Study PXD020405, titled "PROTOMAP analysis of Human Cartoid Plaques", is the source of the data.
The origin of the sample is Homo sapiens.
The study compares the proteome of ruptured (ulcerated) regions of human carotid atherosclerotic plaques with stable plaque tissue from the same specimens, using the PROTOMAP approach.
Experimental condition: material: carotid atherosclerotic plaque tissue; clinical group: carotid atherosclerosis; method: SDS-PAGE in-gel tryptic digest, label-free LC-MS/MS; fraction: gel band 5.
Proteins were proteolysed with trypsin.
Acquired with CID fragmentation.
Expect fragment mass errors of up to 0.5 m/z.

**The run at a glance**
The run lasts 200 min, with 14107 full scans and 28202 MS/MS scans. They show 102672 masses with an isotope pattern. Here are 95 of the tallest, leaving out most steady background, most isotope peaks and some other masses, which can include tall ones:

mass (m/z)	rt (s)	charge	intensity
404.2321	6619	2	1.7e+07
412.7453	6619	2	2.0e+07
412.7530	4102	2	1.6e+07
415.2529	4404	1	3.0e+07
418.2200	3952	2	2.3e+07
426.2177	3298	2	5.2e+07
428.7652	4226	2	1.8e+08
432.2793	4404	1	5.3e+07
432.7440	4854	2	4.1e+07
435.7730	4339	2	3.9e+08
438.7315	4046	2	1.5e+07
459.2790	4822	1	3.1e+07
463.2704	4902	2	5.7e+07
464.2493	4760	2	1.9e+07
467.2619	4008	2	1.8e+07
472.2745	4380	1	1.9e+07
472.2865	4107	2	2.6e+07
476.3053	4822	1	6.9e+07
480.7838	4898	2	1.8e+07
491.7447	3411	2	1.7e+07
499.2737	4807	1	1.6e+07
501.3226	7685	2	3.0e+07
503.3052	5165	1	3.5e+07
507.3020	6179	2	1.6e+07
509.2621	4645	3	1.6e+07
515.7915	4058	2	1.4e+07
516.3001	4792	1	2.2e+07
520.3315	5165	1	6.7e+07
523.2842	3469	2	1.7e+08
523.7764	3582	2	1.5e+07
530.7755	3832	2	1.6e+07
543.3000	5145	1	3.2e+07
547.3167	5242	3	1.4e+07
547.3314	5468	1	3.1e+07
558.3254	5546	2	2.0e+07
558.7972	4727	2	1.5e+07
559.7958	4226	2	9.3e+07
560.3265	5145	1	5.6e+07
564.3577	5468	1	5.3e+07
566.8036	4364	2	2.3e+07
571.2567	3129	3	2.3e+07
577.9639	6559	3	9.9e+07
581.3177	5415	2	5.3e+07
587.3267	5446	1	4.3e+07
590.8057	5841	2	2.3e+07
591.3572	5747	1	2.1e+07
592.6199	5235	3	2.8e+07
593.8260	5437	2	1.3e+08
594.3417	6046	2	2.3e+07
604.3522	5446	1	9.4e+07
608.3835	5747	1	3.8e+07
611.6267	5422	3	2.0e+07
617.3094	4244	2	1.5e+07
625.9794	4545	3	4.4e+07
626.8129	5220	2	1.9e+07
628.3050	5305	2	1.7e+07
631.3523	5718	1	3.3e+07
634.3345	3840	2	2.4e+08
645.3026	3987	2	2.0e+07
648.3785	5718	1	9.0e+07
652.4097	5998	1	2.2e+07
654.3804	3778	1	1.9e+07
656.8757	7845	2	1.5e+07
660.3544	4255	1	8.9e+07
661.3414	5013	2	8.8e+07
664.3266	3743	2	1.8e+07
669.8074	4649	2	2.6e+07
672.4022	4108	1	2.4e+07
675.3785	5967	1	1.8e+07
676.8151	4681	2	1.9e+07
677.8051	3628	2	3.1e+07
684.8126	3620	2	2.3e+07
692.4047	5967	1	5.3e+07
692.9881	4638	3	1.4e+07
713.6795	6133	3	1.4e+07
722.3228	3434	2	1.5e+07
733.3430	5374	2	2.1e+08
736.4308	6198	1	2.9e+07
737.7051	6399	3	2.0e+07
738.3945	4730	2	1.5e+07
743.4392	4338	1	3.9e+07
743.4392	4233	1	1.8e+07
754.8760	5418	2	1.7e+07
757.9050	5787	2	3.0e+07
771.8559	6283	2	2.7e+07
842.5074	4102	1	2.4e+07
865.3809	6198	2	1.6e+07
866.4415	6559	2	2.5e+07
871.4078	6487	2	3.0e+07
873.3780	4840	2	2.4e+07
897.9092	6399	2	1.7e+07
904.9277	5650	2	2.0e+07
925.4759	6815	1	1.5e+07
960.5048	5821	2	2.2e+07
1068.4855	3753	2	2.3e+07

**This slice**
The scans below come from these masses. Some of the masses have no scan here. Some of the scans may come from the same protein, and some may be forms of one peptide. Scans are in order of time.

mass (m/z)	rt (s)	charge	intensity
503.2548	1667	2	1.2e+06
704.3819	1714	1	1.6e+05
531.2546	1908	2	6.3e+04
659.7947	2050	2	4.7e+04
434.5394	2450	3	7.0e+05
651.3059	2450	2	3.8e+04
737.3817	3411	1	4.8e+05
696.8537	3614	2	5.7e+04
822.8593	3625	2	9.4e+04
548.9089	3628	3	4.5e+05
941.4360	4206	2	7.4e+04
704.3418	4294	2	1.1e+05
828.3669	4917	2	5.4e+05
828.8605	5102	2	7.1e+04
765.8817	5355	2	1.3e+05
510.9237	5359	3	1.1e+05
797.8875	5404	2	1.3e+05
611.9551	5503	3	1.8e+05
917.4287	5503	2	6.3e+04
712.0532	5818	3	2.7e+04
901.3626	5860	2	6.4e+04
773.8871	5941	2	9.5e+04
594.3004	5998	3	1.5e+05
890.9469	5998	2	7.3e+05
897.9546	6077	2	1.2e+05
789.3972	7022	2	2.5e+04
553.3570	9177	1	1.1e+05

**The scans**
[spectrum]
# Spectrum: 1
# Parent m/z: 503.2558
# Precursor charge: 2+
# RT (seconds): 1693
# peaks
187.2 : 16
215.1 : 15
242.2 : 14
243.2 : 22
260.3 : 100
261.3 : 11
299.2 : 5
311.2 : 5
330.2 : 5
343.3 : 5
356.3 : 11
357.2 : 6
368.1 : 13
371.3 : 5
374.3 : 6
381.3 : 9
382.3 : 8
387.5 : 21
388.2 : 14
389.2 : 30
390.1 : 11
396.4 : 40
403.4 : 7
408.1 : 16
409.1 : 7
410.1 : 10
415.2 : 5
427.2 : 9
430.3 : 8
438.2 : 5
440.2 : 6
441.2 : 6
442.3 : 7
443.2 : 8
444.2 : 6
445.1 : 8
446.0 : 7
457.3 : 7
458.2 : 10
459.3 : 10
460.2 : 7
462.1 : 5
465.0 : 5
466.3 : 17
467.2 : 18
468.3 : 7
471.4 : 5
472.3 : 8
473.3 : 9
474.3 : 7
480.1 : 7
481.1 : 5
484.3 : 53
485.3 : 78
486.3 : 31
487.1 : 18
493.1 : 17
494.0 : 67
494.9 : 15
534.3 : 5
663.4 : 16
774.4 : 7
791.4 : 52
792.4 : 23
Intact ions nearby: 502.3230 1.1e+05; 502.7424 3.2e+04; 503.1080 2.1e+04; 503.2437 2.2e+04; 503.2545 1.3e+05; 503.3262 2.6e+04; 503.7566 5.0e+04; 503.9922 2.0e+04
Peak identities: -
Hits: unidentified

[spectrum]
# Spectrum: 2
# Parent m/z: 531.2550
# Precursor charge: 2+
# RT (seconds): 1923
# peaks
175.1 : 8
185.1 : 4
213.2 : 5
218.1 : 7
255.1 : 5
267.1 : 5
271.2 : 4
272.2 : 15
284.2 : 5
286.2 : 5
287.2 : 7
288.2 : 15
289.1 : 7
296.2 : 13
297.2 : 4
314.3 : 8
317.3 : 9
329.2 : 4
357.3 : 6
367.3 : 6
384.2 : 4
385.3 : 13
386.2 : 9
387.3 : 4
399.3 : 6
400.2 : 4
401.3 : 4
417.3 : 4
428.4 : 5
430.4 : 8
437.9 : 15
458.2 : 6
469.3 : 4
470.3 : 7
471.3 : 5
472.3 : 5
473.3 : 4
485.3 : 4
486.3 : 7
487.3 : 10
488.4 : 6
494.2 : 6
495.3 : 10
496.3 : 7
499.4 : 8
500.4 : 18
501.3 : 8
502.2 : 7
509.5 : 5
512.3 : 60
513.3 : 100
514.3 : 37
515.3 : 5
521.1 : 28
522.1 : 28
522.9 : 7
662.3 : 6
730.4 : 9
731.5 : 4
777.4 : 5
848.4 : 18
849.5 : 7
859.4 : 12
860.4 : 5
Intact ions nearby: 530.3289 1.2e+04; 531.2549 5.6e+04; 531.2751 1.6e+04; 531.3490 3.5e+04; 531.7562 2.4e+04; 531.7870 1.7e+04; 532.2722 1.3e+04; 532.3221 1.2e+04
Peak identities: 272.2 is y2, 859.4 is y7, 386.2 is y3, 730.4 is y6, 430.4 is y7²⁺, 175.1 is y1 or a2, 499.4 is y4, 255.1 is y2-NH3, 860.4 is y7 isotope, 185.1 is b2-H2O, 731.5 is y6 isotope
Hits: {"TTEGC[Propionamide]LNPR": "leaning, 70%"}

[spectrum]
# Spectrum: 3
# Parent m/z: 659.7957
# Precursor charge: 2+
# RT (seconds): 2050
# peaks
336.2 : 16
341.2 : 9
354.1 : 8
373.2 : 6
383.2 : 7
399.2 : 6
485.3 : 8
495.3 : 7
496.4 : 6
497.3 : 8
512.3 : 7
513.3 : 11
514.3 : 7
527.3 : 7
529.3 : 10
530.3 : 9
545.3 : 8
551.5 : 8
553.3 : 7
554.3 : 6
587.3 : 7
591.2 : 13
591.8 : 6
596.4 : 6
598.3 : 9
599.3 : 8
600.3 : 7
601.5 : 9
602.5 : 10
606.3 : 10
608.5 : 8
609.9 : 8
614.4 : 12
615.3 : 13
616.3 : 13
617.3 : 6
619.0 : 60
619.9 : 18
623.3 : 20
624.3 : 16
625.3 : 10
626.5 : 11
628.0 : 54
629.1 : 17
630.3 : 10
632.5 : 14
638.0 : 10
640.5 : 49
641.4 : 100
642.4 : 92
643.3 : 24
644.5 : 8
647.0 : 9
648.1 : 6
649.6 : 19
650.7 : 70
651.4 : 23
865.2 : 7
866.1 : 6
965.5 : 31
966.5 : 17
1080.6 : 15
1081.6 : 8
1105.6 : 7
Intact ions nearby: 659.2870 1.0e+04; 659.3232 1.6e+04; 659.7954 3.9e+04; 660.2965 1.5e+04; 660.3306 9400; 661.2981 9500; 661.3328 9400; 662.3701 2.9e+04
Peak identities: 650.7 is p-H2O²⁺, 965.5 is y7, 966.5 is y7 isotope, 336.2 is b3-H2O, 1080.6 is y8, 591.2 is y9²⁺, 354.1 is b3, 1081.6 is y8 isotope
Hits: {"HTN[Deamidated]YTM[Oxidation]EHIR": "doubtful, 30%"}

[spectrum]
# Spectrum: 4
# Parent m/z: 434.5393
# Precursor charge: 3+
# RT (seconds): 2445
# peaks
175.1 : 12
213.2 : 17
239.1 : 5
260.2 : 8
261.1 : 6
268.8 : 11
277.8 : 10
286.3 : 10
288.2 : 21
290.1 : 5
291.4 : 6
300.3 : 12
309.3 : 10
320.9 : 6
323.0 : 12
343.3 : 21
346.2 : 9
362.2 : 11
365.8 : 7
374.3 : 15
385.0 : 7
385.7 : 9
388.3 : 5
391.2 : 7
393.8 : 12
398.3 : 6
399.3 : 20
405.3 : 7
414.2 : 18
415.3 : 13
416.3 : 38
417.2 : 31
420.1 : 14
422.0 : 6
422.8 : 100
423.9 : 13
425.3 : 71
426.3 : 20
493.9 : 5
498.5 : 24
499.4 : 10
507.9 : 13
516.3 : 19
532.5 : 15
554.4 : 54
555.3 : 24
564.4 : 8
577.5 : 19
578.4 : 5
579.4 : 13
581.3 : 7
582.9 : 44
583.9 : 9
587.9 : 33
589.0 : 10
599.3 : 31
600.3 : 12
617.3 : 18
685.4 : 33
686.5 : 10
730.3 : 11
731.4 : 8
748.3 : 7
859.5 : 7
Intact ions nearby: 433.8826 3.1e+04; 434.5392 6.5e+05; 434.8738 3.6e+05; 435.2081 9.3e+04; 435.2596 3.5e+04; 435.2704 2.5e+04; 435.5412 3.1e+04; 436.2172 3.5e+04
Peak identities: 425.3 is y3, 554.4 is y4, 582.9 is y9²⁺, 685.4 is y5, 599.3 is b5-H2O, 555.3 is y4 isotope, 343.3 is y5²⁺, 288.2 is y2, 426.3 is y3 isotope, 516.3 is b4, 617.3 is b5, 213.2 is y3²⁺, 532.5 is y8²⁺, 507.9 is b8²⁺, 600.3 is b5-H2O isotope, 300.3 is b5-H2O²⁺, 393.8 is y6²⁺, 175.1 is y1, 686.5 is y5 isotope, 277.8 is y4²⁺, 309.3 is b5²⁺, 564.4 is b9²⁺, 365.8 is b6-H2O²⁺, 859.5 is b7-H2O, 748.3 is b6, 239.1 is b2
Hits: {"HTNYTMEHIR": "confident, 99%"}

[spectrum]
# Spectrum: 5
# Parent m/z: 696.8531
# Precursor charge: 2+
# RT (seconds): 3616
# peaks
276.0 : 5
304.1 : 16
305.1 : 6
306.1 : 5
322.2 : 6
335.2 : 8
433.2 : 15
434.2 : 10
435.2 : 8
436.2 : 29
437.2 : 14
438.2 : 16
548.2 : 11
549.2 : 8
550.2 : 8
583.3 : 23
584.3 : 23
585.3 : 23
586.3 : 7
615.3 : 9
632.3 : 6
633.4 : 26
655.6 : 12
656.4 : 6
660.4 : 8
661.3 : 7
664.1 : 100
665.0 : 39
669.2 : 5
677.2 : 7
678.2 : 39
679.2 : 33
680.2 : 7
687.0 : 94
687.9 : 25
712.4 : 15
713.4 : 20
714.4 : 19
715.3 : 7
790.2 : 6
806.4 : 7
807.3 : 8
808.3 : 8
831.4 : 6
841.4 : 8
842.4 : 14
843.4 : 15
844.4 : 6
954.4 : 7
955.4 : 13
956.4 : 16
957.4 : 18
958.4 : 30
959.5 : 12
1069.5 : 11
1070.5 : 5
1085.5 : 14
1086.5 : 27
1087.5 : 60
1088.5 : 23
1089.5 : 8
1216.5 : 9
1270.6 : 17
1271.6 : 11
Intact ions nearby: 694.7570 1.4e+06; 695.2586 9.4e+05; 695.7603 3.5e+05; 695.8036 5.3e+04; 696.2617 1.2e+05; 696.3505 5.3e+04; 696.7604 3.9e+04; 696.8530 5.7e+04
Peak identities: 678.2 is y5, 956.4 is y7, 304.1 is y2-H2O, 712.4 is b5, 1216.5 is y9-NH3, 841.4 is y6, 660.4 is y5-H2O, 322.2 is y2
Hits: {"RYNDYKLDFR picked at isotope +3": "confident, 99%"}

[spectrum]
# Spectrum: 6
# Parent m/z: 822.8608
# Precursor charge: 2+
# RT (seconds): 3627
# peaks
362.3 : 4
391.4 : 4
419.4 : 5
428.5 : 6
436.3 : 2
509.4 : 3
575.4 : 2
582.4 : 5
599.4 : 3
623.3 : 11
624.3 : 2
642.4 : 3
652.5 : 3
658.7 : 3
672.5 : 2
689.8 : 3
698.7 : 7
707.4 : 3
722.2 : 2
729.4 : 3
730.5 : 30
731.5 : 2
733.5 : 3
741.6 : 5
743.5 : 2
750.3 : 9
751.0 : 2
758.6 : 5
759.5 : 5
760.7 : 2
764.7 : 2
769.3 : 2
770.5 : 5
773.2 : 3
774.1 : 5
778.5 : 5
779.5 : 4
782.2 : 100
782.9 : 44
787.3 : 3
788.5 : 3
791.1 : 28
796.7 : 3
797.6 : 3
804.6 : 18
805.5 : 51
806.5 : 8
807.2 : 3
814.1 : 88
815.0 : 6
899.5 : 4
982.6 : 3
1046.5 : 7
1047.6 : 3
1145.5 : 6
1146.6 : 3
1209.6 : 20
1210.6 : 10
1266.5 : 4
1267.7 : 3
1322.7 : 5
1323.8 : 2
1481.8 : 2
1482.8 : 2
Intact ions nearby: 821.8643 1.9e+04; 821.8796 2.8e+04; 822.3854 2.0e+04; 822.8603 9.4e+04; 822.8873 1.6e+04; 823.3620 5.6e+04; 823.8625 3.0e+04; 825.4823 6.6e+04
Peak identities: 814.1 is p-H2O²⁺, 730.5 is y11²⁺, 1209.6 is y9, 623.3 is y5, 1210.6 is y9 isotope, 750.3 is y12-H2O²⁺ or b12²⁺, 1046.5 is y8, 419.4 is b4-NH3, 1322.7 is y10, 770.5 is y6, 582.4 is b5-NH3, 362.3 is y3, 1266.5 is b10-NH3, 899.5 is y7, 729.4 is b6-NH3, 1267.7 is b10-NH3 isotope, 509.4 is y4, 1047.6 is y8 isotope, 599.4 is b5, 436.3 is b4, 1323.8 is y10 isotope, 624.3 is y5 isotope
Hits: {"QGHIYM[Oxidation]EM[Oxidation]NFTNK": "confident, 99%"}

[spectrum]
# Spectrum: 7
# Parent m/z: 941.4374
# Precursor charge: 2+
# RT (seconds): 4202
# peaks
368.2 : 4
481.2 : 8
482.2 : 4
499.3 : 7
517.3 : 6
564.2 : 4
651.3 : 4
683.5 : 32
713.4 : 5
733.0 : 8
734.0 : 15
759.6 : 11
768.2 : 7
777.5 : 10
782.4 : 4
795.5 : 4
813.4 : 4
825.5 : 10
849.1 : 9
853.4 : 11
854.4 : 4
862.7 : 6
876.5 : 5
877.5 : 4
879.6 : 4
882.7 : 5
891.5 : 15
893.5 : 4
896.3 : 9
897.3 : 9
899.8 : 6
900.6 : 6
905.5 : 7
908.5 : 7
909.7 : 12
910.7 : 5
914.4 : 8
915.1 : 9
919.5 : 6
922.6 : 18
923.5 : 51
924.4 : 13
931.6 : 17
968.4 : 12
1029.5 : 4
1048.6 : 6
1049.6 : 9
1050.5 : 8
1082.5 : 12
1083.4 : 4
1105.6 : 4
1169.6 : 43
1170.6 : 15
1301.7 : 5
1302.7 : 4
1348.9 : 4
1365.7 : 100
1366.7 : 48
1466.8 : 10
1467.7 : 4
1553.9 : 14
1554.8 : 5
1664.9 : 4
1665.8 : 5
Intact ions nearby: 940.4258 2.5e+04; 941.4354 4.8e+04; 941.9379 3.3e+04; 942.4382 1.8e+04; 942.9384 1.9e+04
Peak identities: 1365.7 is y12, 1366.7 is y12 isotope, 1169.6 is y10, 683.5 is y12²⁺, 734.0 is y13²⁺, 1170.6 is y10 isotope, 1553.9 is y14, 1082.5 is y9, 968.4 is y8, 853.4 is y7, 1466.8 is y13, 777.5 is y14²⁺, 499.3 is b6-H2O, 862.7 is y16²⁺, 517.3 is b6, 713.4 is b8, 1554.8 is y14 isotope, 1083.4 is y9 isotope, 854.4 is y7 isotope, 1029.5 is b11, 1467.7 is y13 isotope, 1664.9 is b16
Hits: {"ASGISTPVSNDM[Oxidation]C[Carbamidomethyl]TQVAK": "confident, 99%"}

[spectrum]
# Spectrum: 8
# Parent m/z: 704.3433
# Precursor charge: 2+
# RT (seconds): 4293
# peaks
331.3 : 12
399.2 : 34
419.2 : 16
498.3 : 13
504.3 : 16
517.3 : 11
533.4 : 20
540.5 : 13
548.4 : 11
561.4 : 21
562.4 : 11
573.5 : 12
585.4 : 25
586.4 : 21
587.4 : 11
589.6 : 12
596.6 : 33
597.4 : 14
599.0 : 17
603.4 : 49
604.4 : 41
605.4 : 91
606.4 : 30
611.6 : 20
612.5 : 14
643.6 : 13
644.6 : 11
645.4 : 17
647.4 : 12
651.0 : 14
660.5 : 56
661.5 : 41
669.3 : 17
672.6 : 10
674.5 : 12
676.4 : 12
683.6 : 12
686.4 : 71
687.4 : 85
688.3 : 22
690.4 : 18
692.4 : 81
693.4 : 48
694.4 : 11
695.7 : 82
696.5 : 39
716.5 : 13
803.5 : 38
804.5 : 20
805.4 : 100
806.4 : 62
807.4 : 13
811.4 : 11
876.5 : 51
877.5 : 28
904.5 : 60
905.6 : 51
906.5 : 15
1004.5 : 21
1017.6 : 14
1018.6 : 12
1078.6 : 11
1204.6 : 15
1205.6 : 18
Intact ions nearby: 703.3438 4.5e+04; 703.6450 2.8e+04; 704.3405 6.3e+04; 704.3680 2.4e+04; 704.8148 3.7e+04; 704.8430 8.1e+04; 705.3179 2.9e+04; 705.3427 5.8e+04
Peak identities: 805.4 is y9, 605.4 is y7, 695.7 is p-H2O²⁺, 692.4 is y8, 806.4 is y9 isotope, 904.5 is y10, 603.4 is b5, 693.4 is y8 isotope, 803.5 is b7, 596.6 is y12²⁺, 606.4 is y7 isotope, 585.4 is b5-H2O, 804.5 is b7 isotope, 504.3 is b4, 419.2 is y5, 1204.6 is b12, 1017.6 is y11, 716.5 is b6, 548.4 is y6
Hits: {"DTC[Propionamide]IVISGESGAGK": "leaning, 75%"}

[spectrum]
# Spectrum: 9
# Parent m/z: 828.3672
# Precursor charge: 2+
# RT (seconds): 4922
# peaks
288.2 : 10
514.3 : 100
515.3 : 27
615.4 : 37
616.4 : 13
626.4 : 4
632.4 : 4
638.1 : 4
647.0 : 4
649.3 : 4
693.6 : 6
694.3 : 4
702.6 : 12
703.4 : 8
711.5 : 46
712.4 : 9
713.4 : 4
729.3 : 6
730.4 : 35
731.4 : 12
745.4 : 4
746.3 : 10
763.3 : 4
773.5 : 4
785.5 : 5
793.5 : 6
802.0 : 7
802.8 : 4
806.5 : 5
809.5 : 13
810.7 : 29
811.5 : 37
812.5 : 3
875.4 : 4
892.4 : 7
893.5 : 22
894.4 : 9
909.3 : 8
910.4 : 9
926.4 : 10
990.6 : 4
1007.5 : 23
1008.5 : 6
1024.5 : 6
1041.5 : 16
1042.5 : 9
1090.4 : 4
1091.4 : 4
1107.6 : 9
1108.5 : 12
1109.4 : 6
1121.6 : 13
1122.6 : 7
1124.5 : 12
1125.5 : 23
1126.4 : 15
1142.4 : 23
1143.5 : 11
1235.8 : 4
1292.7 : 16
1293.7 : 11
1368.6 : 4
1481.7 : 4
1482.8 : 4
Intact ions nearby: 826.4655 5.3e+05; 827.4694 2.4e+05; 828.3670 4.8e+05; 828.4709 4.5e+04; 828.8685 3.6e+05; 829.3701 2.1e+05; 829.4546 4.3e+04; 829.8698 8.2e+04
Peak identities: 514.3 is y4, 711.5 is y12²⁺, 615.4 is y5, 730.4 is y6, 515.3 is y4 isotope, 1142.4 is b10, 1125.5 is b10-NH3, 1007.5 is y8, 893.5 is y7, 1041.5 is b9, 1292.7 is y11, 1126.4 is b10-NH3 isotope, 616.4 is y5 isotope, 1121.6 is y9, 731.4 is y6 isotope, 1124.5 is b10-H2O, 702.6 is y12-H2O²⁺, 1293.7 is y11 isotope, 1143.5 is b10 isotope, 926.4 is b8, 746.3 is b7-NH3, 288.2 is y2, 894.4 is y7 isotope, 1042.5 is b9 isotope, 909.3 is b8-NH3, 1122.6 is y9 isotope, 1008.5 is y8 isotope, 1024.5 is b9-NH3, 763.3 is b7, 1482.8 is b13 isotope, 647.0 is y11²⁺, 745.4 is b7-H2O, 1481.7 is b13, 990.6 is y8-NH3, 1368.6 is b12, 875.4 is y7-H2O, 632.4 is b6-NH3, 649.3 is b6
Hits: {"SFEGNNNYDTPELR": "confident, 99%"}

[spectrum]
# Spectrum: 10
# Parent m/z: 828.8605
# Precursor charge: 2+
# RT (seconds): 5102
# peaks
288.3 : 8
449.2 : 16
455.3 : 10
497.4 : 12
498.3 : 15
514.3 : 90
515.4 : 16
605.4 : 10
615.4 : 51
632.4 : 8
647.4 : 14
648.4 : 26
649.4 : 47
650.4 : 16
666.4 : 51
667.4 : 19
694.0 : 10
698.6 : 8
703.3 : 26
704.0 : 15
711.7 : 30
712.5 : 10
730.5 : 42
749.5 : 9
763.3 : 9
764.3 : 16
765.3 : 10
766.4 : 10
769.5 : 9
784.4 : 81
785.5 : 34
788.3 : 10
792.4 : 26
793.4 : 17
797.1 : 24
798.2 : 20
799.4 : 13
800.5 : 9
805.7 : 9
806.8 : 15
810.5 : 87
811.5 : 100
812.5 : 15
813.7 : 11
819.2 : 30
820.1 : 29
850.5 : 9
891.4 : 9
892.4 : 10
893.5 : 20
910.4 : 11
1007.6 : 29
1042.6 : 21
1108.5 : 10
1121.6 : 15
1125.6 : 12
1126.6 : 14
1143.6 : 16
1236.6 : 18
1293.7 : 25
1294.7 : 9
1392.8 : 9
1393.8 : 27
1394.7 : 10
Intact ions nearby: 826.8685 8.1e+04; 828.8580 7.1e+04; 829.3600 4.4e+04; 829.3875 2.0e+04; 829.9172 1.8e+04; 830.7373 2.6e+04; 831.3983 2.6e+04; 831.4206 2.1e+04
Compared with scan 9, this peptide measures about 0.99 Da heavier. Recurring here: that scan's y2, y4, y5, y6, y7, y8, y9 and y11²⁺.
Peak identities: 514.3 is y4, 615.4 is y5, 730.5 is y6, 1007.6 is y8, 1293.7 is y11, 1042.6 is b9, 893.5 is y7, 1236.6 is y10, 515.4 is y4 isotope, 1143.6 is b10, 764.3 is b7, 1121.6 is y9, 647.4 is y11²⁺, 1126.6 is b10-NH3, 497.4 is y4-NH3, 1125.6 is b10-H2O, 910.4 is b8-NH3, 712.5 is y6-H2O, 765.3 is b7 isotope, 1294.7 is y11 isotope, 632.4 is b6-H2O, 288.3 is y2
Hits: {"SFEGN[Deamidated]NNYDTPELR": "fairly confident, 90%", "SFEGNN[Deamidated]NYDTPELR": "doubtful, 5%"}
The fragments leave the site open.

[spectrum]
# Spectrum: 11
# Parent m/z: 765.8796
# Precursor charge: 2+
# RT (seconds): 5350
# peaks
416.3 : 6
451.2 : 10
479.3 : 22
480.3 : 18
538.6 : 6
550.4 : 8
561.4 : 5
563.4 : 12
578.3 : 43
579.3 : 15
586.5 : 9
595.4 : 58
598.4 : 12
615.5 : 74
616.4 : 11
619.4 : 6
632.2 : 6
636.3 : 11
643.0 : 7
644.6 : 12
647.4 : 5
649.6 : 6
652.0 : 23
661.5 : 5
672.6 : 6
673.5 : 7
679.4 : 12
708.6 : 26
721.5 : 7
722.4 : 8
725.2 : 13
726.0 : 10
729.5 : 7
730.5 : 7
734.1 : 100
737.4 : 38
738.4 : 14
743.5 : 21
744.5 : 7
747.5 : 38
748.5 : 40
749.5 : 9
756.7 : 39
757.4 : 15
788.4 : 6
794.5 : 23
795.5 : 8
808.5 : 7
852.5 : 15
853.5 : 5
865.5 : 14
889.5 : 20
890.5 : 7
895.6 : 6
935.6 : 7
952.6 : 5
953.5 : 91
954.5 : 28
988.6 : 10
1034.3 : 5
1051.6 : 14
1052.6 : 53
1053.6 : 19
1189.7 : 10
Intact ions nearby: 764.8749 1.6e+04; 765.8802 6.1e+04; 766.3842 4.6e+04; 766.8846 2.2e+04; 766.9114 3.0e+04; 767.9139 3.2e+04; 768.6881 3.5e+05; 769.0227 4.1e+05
Peak identities: 953.5 is y9, 595.4 is y11²⁺, 1052.6 is y10, 578.3 is b5, 756.7 is p-H2O²⁺, 737.4 is y7, 954.5 is y9 isotope, 708.6 is y13²⁺, 652.0 is y12²⁺, 794.5 is b7, 479.3 is b4, 1053.6 is y10 isotope, 852.5 is y8, 579.3 is y5, 1051.6 is b10, 738.4 is y7 isotope, 679.4 is b6, 636.3 is y6, 1189.7 is y11, 451.2 is a4, 586.5 is y11-H2O²⁺, 550.4 is a5, 795.5 is b7 isotope, 895.6 is b8, 952.6 is b9, 853.5 is y8 isotope, 661.5 is b6-H2O
Hits: {"N[Deamidated]LLHVTDTGVGM[Oxidation]TR": "confident, 98%"}

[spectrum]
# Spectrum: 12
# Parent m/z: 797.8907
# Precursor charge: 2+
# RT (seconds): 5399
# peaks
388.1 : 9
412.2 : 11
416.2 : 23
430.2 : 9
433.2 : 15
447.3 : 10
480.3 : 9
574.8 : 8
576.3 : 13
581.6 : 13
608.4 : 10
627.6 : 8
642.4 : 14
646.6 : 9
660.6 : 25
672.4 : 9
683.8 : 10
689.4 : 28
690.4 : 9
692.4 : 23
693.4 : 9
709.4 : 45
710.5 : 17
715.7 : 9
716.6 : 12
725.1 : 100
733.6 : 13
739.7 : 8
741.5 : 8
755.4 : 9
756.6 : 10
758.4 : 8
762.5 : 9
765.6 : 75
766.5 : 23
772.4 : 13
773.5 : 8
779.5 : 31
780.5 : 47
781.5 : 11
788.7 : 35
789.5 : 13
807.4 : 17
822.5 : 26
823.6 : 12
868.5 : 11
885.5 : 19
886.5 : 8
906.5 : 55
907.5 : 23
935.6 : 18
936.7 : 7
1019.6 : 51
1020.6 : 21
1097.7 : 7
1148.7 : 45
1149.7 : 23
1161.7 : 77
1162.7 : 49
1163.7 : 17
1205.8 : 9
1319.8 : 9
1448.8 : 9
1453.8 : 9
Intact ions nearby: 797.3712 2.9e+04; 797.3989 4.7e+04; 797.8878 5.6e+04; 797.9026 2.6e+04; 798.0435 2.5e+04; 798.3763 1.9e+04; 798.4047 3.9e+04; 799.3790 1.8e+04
Peak identities: 1161.7 is y10, 1162.7 is y10 isotope, 709.4 is y6, 788.7 is p-H2O²⁺, 822.5 is y7, 416.2 is b5-H2O, 692.4 is y6-NH3, 935.6 is y8, 710.5 is y6 isotope, 642.4 is b7-H2O, 581.6 is y10²⁺, 823.6 is y7 isotope, 868.5 is b9-H2O, 608.4 is y5, 480.3 is y4, 1448.8 is b14, 755.4 is b8-H2O, 693.4 is y6-NH3 isotope, 886.5 is b9, 936.7 is y8 isotope, 1097.7 is b11-H2O
Hits: {"FGGGN[Deamidated]PELLTQM[Oxidation]VSK": "tentative, 60%"}

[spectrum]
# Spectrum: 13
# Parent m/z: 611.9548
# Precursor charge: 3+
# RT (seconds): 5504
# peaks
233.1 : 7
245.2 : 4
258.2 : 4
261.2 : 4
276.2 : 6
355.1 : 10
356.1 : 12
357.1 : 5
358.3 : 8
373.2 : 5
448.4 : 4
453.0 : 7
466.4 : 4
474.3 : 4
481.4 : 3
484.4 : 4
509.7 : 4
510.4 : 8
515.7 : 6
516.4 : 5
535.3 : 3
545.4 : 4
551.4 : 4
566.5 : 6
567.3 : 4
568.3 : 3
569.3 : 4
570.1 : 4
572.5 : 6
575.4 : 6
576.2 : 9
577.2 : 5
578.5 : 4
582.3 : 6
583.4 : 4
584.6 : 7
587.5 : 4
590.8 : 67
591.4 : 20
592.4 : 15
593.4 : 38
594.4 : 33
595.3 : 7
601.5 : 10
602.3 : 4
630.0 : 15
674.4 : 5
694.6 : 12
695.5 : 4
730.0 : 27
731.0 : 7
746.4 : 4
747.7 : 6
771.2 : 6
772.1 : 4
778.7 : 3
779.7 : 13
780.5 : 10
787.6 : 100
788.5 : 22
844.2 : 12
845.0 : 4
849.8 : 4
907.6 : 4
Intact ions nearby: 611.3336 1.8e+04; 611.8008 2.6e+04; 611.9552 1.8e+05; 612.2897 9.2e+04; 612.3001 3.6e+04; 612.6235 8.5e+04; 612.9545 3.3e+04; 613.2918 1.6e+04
Peak identities: 787.6 is y14²⁺, 730.0 is y13²⁺, 630.0 is y11²⁺, 779.7 is b14²⁺, 694.6 is y12²⁺, 844.2 is y15²⁺, 576.2 is b5, 233.1 is a2, 572.5 is y10²⁺, 276.2 is y2, 261.2 is b2, 466.4 is y8²⁺
Hits: {"M[Oxidation]LDAEDIVN[Deamidated]TARPDEK": "fairly confident, 90%"}

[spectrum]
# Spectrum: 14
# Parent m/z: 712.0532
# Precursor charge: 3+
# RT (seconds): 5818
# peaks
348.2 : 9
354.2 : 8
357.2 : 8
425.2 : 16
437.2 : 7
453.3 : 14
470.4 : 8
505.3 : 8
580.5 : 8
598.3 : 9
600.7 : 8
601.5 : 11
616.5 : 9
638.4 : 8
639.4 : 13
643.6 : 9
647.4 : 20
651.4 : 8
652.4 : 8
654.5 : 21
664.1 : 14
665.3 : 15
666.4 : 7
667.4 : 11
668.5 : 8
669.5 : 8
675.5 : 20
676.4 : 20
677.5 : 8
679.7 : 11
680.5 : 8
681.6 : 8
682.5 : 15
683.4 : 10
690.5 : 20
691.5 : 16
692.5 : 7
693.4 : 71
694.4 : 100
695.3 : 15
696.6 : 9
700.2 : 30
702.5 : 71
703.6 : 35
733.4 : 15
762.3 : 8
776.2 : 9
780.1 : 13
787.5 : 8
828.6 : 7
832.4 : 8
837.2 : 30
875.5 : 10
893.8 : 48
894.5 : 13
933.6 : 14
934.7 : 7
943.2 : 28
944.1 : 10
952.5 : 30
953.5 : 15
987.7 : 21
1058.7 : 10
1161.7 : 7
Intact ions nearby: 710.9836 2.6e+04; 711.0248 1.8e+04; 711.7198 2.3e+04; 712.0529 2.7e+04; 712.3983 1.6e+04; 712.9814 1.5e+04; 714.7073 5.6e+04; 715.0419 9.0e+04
Peak identities: 893.8 is y17²⁺, 837.2 is y16²⁺, 943.2 is y18²⁺, 676.4 is b6, 665.3 is y13²⁺, 733.4 is y7, 933.6 is y9 or b8, 780.1 is y15²⁺, 348.2 is b3, 832.4 is y8, 600.7 is b11²⁺ or y12²⁺, 677.5 is b6 isotope, 787.5 is b7-H2O, 651.4 is b12²⁺, 505.3 is y5
Hits: {"M[Oxidation]TVINTEKPAVTVDIGSTIK picked at isotope +1": "confident, 99%"}

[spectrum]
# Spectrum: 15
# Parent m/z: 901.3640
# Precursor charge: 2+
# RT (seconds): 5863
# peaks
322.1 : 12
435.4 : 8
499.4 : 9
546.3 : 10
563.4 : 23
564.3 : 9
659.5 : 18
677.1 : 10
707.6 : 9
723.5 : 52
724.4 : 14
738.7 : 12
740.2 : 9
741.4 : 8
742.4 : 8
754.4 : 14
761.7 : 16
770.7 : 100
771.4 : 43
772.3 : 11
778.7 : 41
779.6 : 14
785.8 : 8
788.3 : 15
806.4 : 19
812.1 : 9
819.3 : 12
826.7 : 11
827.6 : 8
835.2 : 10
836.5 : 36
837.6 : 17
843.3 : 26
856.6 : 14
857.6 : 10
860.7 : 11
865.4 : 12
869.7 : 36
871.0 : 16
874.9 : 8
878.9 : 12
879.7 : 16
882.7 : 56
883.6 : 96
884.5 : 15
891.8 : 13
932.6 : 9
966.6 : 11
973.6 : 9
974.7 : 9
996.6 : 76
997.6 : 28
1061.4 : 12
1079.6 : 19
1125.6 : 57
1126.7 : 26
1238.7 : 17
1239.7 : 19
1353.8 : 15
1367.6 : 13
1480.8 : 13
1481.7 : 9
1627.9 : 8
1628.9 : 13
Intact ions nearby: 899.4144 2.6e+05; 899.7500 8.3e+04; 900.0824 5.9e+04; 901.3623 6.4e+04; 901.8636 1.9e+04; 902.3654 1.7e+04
Peak identities: 770.7 is y12²⁺, 996.6 is y7, 1125.6 is y8, 723.5 is y5, 836.5 is y6, 997.6 is y7 isotope, 1126.7 is y8 isotope, 563.4 is y4, 806.4 is b7, 1079.6 is b9, 1239.7 is b10, 1238.7 is y9, 837.6 is y6 isotope, 788.3 is b7-H2O, 1353.8 is y10, 724.4 is y5 isotope, 1367.6 is b11, 1480.8 is b12, 1061.4 is b9-H2O, 966.6 is b8, 546.3 is b5-H2O or y4-NH3, 1481.7 is b12 isotope, 564.3 is b5, 435.4 is y3
Hits: {"DM[Oxidation]GEDLEC[Carbamidomethyl]LC[Carbamidomethyl]QIM[Oxidation]R": "confident, 99%"}

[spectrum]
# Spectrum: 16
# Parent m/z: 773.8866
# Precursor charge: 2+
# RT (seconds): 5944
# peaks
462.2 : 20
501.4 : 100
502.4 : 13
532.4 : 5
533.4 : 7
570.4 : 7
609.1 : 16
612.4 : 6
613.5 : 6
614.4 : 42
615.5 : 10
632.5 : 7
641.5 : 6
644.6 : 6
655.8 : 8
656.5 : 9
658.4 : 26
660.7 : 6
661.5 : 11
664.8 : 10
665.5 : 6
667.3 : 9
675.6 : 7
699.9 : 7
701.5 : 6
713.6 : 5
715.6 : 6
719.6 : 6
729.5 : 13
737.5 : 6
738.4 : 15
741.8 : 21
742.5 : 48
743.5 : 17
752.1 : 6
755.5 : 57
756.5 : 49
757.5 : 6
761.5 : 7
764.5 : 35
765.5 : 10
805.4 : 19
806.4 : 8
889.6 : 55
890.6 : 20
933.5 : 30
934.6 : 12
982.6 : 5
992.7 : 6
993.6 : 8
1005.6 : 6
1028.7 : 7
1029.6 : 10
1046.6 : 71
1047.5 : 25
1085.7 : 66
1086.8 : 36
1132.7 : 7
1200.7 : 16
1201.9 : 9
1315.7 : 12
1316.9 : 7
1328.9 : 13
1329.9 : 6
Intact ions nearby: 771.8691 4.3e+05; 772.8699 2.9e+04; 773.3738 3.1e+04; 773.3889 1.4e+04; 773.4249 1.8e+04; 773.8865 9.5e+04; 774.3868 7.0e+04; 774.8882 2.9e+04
Peak identities: 501.4 is y5, 1046.6 is b9, 1085.7 is y10, 889.6 is y8, 742.5 is y7, 614.4 is y6, 1086.8 is y10 isotope, 764.5 is p-H2O²⁺, 933.5 is b8, 658.4 is b6, 1047.5 is b9 isotope, 890.6 is y8 isotope, 462.2 is b4, 805.4 is b7, 743.5 is y7 isotope, 1200.7 is y11, 738.4 is y13²⁺, 729.5 is y13-H2O²⁺, 502.4 is y5 isotope, 1328.9 is y12, 934.6 is b8 isotope, 1315.7 is b12, 1029.6 is b9-NH3, 615.5 is y6 isotope, 1201.9 is y11 isotope, 806.4 is b7 isotope, 1316.9 is b12 isotope, 1028.7 is b9-H2O, 1329.9 is y12 isotope, 641.5 is b6-NH3
Hits: {"AM[Oxidation]QDPVFQLPTAGR": "confident, 99%"}

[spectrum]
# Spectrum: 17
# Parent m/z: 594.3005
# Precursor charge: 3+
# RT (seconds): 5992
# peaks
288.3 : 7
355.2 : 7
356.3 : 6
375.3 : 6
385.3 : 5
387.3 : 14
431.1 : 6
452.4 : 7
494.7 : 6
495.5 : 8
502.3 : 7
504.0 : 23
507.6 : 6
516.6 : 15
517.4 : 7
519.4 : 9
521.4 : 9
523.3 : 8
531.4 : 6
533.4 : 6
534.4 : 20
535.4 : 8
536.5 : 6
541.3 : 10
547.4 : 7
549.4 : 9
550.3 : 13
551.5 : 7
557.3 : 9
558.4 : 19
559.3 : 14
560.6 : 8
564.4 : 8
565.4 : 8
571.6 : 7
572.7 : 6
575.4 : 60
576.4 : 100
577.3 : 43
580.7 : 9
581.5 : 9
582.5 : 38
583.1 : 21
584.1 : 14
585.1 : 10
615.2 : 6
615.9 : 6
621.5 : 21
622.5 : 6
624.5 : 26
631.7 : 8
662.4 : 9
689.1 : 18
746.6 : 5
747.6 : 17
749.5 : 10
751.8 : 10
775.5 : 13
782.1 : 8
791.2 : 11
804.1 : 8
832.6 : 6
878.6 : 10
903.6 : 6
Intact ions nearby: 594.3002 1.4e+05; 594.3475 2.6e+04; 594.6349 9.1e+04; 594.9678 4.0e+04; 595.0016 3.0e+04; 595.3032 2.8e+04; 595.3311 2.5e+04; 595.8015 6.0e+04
Peak identities: 624.5 is b11²⁺, 504.0 is y8²⁺, 621.5 is y5, 534.4 is y4, 689.1 is b12-H2O²⁺, 747.6 is b13²⁺, 387.3 is y3, 775.5 is b7, 791.2 is y13²⁺, 749.5 is y6, 878.6 is y7, 662.4 is b6, 560.6 is y9²⁺, 804.1 is b14²⁺, 535.4 is y4 isotope, 288.3 is y2, 452.4 is b8²⁺, 502.3 is b5, 622.5 is y5 isotope, 903.6 is b8, 375.3 is y6²⁺
Hits: {"VTATEC[Carbamidomethyl]IQEQSFVIR": "confident, 99%"}

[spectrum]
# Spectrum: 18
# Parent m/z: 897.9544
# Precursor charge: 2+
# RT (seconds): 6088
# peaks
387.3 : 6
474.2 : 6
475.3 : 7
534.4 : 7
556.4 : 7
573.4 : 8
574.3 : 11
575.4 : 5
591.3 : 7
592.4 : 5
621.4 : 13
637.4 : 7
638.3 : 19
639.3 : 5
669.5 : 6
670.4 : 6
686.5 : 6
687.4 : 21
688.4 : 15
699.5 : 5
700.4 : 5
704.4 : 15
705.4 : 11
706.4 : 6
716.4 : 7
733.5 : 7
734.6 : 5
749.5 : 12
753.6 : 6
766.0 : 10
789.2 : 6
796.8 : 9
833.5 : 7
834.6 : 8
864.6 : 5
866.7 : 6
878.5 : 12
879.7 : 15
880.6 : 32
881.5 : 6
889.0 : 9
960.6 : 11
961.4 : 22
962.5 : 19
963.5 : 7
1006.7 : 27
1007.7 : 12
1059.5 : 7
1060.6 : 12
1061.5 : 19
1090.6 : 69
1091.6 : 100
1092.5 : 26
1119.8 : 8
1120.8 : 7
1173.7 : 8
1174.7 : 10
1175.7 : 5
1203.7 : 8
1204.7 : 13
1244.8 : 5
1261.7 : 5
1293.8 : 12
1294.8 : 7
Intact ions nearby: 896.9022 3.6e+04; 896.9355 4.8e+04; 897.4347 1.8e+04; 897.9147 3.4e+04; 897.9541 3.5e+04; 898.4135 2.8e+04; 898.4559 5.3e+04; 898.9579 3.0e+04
Relative to scan 17, this peptide measures about 14.01 Da heavier. Recurring here: that scan's y3, y4, y5, y6 and y7.
Peak identities: 1006.7 is y8, 621.4 is y5, 878.5 is y7, 1007.7 is y8 isotope, 749.5 is y6, 1293.8 is y10, 1174.7 is b10, 889.0 is p-H2O²⁺, 1119.8 is y9, 534.4 is y4, 1120.8 is y9 isotope, 1294.8 is y10 isotope, 387.3 is y3, 1261.7 is b11, 1175.7 is b10 isotope
Hits: {"VTATEC[Propionamide]IQEQSFVIR": "leaning, 65%"}

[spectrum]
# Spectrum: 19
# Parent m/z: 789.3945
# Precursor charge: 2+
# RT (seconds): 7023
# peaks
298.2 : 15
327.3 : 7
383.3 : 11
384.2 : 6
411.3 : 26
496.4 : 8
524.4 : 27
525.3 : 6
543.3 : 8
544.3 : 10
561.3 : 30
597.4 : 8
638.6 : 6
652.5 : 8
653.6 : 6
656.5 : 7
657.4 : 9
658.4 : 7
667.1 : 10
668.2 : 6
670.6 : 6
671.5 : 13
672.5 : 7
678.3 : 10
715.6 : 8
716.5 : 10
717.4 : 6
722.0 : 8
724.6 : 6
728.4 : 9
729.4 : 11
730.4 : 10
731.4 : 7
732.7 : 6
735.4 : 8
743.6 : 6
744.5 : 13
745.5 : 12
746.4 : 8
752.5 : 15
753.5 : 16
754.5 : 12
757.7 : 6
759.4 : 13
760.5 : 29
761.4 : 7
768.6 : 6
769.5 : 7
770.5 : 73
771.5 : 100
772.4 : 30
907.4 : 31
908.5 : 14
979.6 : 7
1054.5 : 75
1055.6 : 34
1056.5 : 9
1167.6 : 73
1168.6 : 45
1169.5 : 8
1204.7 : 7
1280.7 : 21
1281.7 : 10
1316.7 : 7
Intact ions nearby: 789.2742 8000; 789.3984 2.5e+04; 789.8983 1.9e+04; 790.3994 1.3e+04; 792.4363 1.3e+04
Peak identities: 1054.5 is y8, 1167.6 is y9, 1168.6 is y9 isotope, 1055.6 is y8 isotope, 907.4 is y7, 524.4 is b5, 411.3 is b4, 1280.7 is y10, 298.2 is b3, 908.5 is y7 isotope, 671.5 is b6, 383.3 is a4, 1281.7 is y10 isotope, 678.3 is y5, 496.4 is a5, 672.5 is b6 isotope, 1316.7 is b11, 525.3 is b5 isotope, 768.6 is b7-NH3
Hits: {"SPLIIFNDC[Carbamidomethyl]E[Methyl]LDK": "tentative, 60%", "SPLIIFND[Methyl]C[Carbamidomethyl]ELDK": "doubtful, 15%", "SPLIIFNDC[Carbamidomethyl]ELD[Methyl]K": "doubtful, 10%"}
The fragments leave the site open.

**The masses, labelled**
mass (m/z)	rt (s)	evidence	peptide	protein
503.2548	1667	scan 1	unassigned	-
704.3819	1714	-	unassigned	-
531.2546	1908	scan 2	TTEGC[Propionamide]LNPR (uncertain)	ITGB2, if the peptide is right
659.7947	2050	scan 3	HTN[Deamidated]YTM[Oxidation]EHIR (only a guess)	ACTN4 (or a close relative), if the peptide is right
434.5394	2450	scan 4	HTNYTMEHIR	ACTN4 (or a close relative)
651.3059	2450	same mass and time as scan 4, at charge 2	HTNYTMEHIR	ACTN4 (or a close relative)
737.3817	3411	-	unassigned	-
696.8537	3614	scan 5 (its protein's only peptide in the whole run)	RYNDYKLDFR picked at isotope +3	SRRT (rests on one peptide)
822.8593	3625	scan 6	QGHIYM[Oxidation]EM[Oxidation]NFTNK	AP2B1
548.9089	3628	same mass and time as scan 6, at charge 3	QGHIYM[Oxidation]EM[Oxidation]NFTNK	AP2B1
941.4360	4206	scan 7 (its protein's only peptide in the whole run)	ASGISTPVSNDM[Oxidation]C[Carbamidomethyl]TQVAK	ADAMTSL1 (rests on one peptide)
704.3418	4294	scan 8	DTC[Propionamide]IVISGESGAGK (uncertain)	MYO1D (or a close relative), if the peptide is right
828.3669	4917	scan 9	SFEGNNNYDTPELR	NRP1
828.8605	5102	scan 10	SFEGN[Deamidated]NNYDTPELR (site uncertain)	NRP1
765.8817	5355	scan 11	N[Deamidated]LLHVTDTGVGM[Oxidation]TR	HSP90B1
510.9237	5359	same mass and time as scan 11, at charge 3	N[Deamidated]LLHVTDTGVGM[Oxidation]TR	HSP90B1
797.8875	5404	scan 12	FGGGN[Deamidated]PELLTQM[Oxidation]VSK (uncertain)	HADHA, if the peptide is right
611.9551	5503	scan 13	M[Oxidation]LDAEDIVN[Deamidated]TARPDEK	ACTN4
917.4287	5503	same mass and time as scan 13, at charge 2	M[Oxidation]LDAEDIVN[Deamidated]TARPDEK	ACTN4
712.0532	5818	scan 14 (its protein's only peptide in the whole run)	M[Oxidation]TVINTEKPAVTVDIGSTIK picked at isotope +1	ADAMTSL1 (rests on one peptide)
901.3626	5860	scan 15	DM[Oxidation]GEDLEC[Carbamidomethyl]LC[Carbamidomethyl]QIM[Oxidation]R	EIF4G2
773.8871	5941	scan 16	AM[Oxidation]QDPVFQLPTAGR	GOLGA1
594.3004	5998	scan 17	VTATEC[Carbamidomethyl]IQEQSFVIR	ITGB2
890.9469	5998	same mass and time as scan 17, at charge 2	VTATEC[Carbamidomethyl]IQEQSFVIR	ITGB2
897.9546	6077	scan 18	VTATEC[Propionamide]IQEQSFVIR (uncertain)	ITGB2, if the peptide is right
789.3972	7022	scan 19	SPLIIFNDC[Carbamidomethyl]E[Methyl]LDK (site uncertain)	ALDH1L2
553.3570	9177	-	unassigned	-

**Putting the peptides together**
- Scans 4 and 13: 2 peptides of Alpha-actinin-4 (ACTN4, O43707). These scans cover residues 240-255 and 724-733 of its 911 residues. 1 of the peptides could also come from a close relative. Scan 3 may belong here too.
- Scans 7 and 14: 2 peptides of ADAMTS-like protein 1 (ADAMTSL1, Q8N6G6). These scans cover residues 1278-1297 and 1577-1594 of its 1762 residues.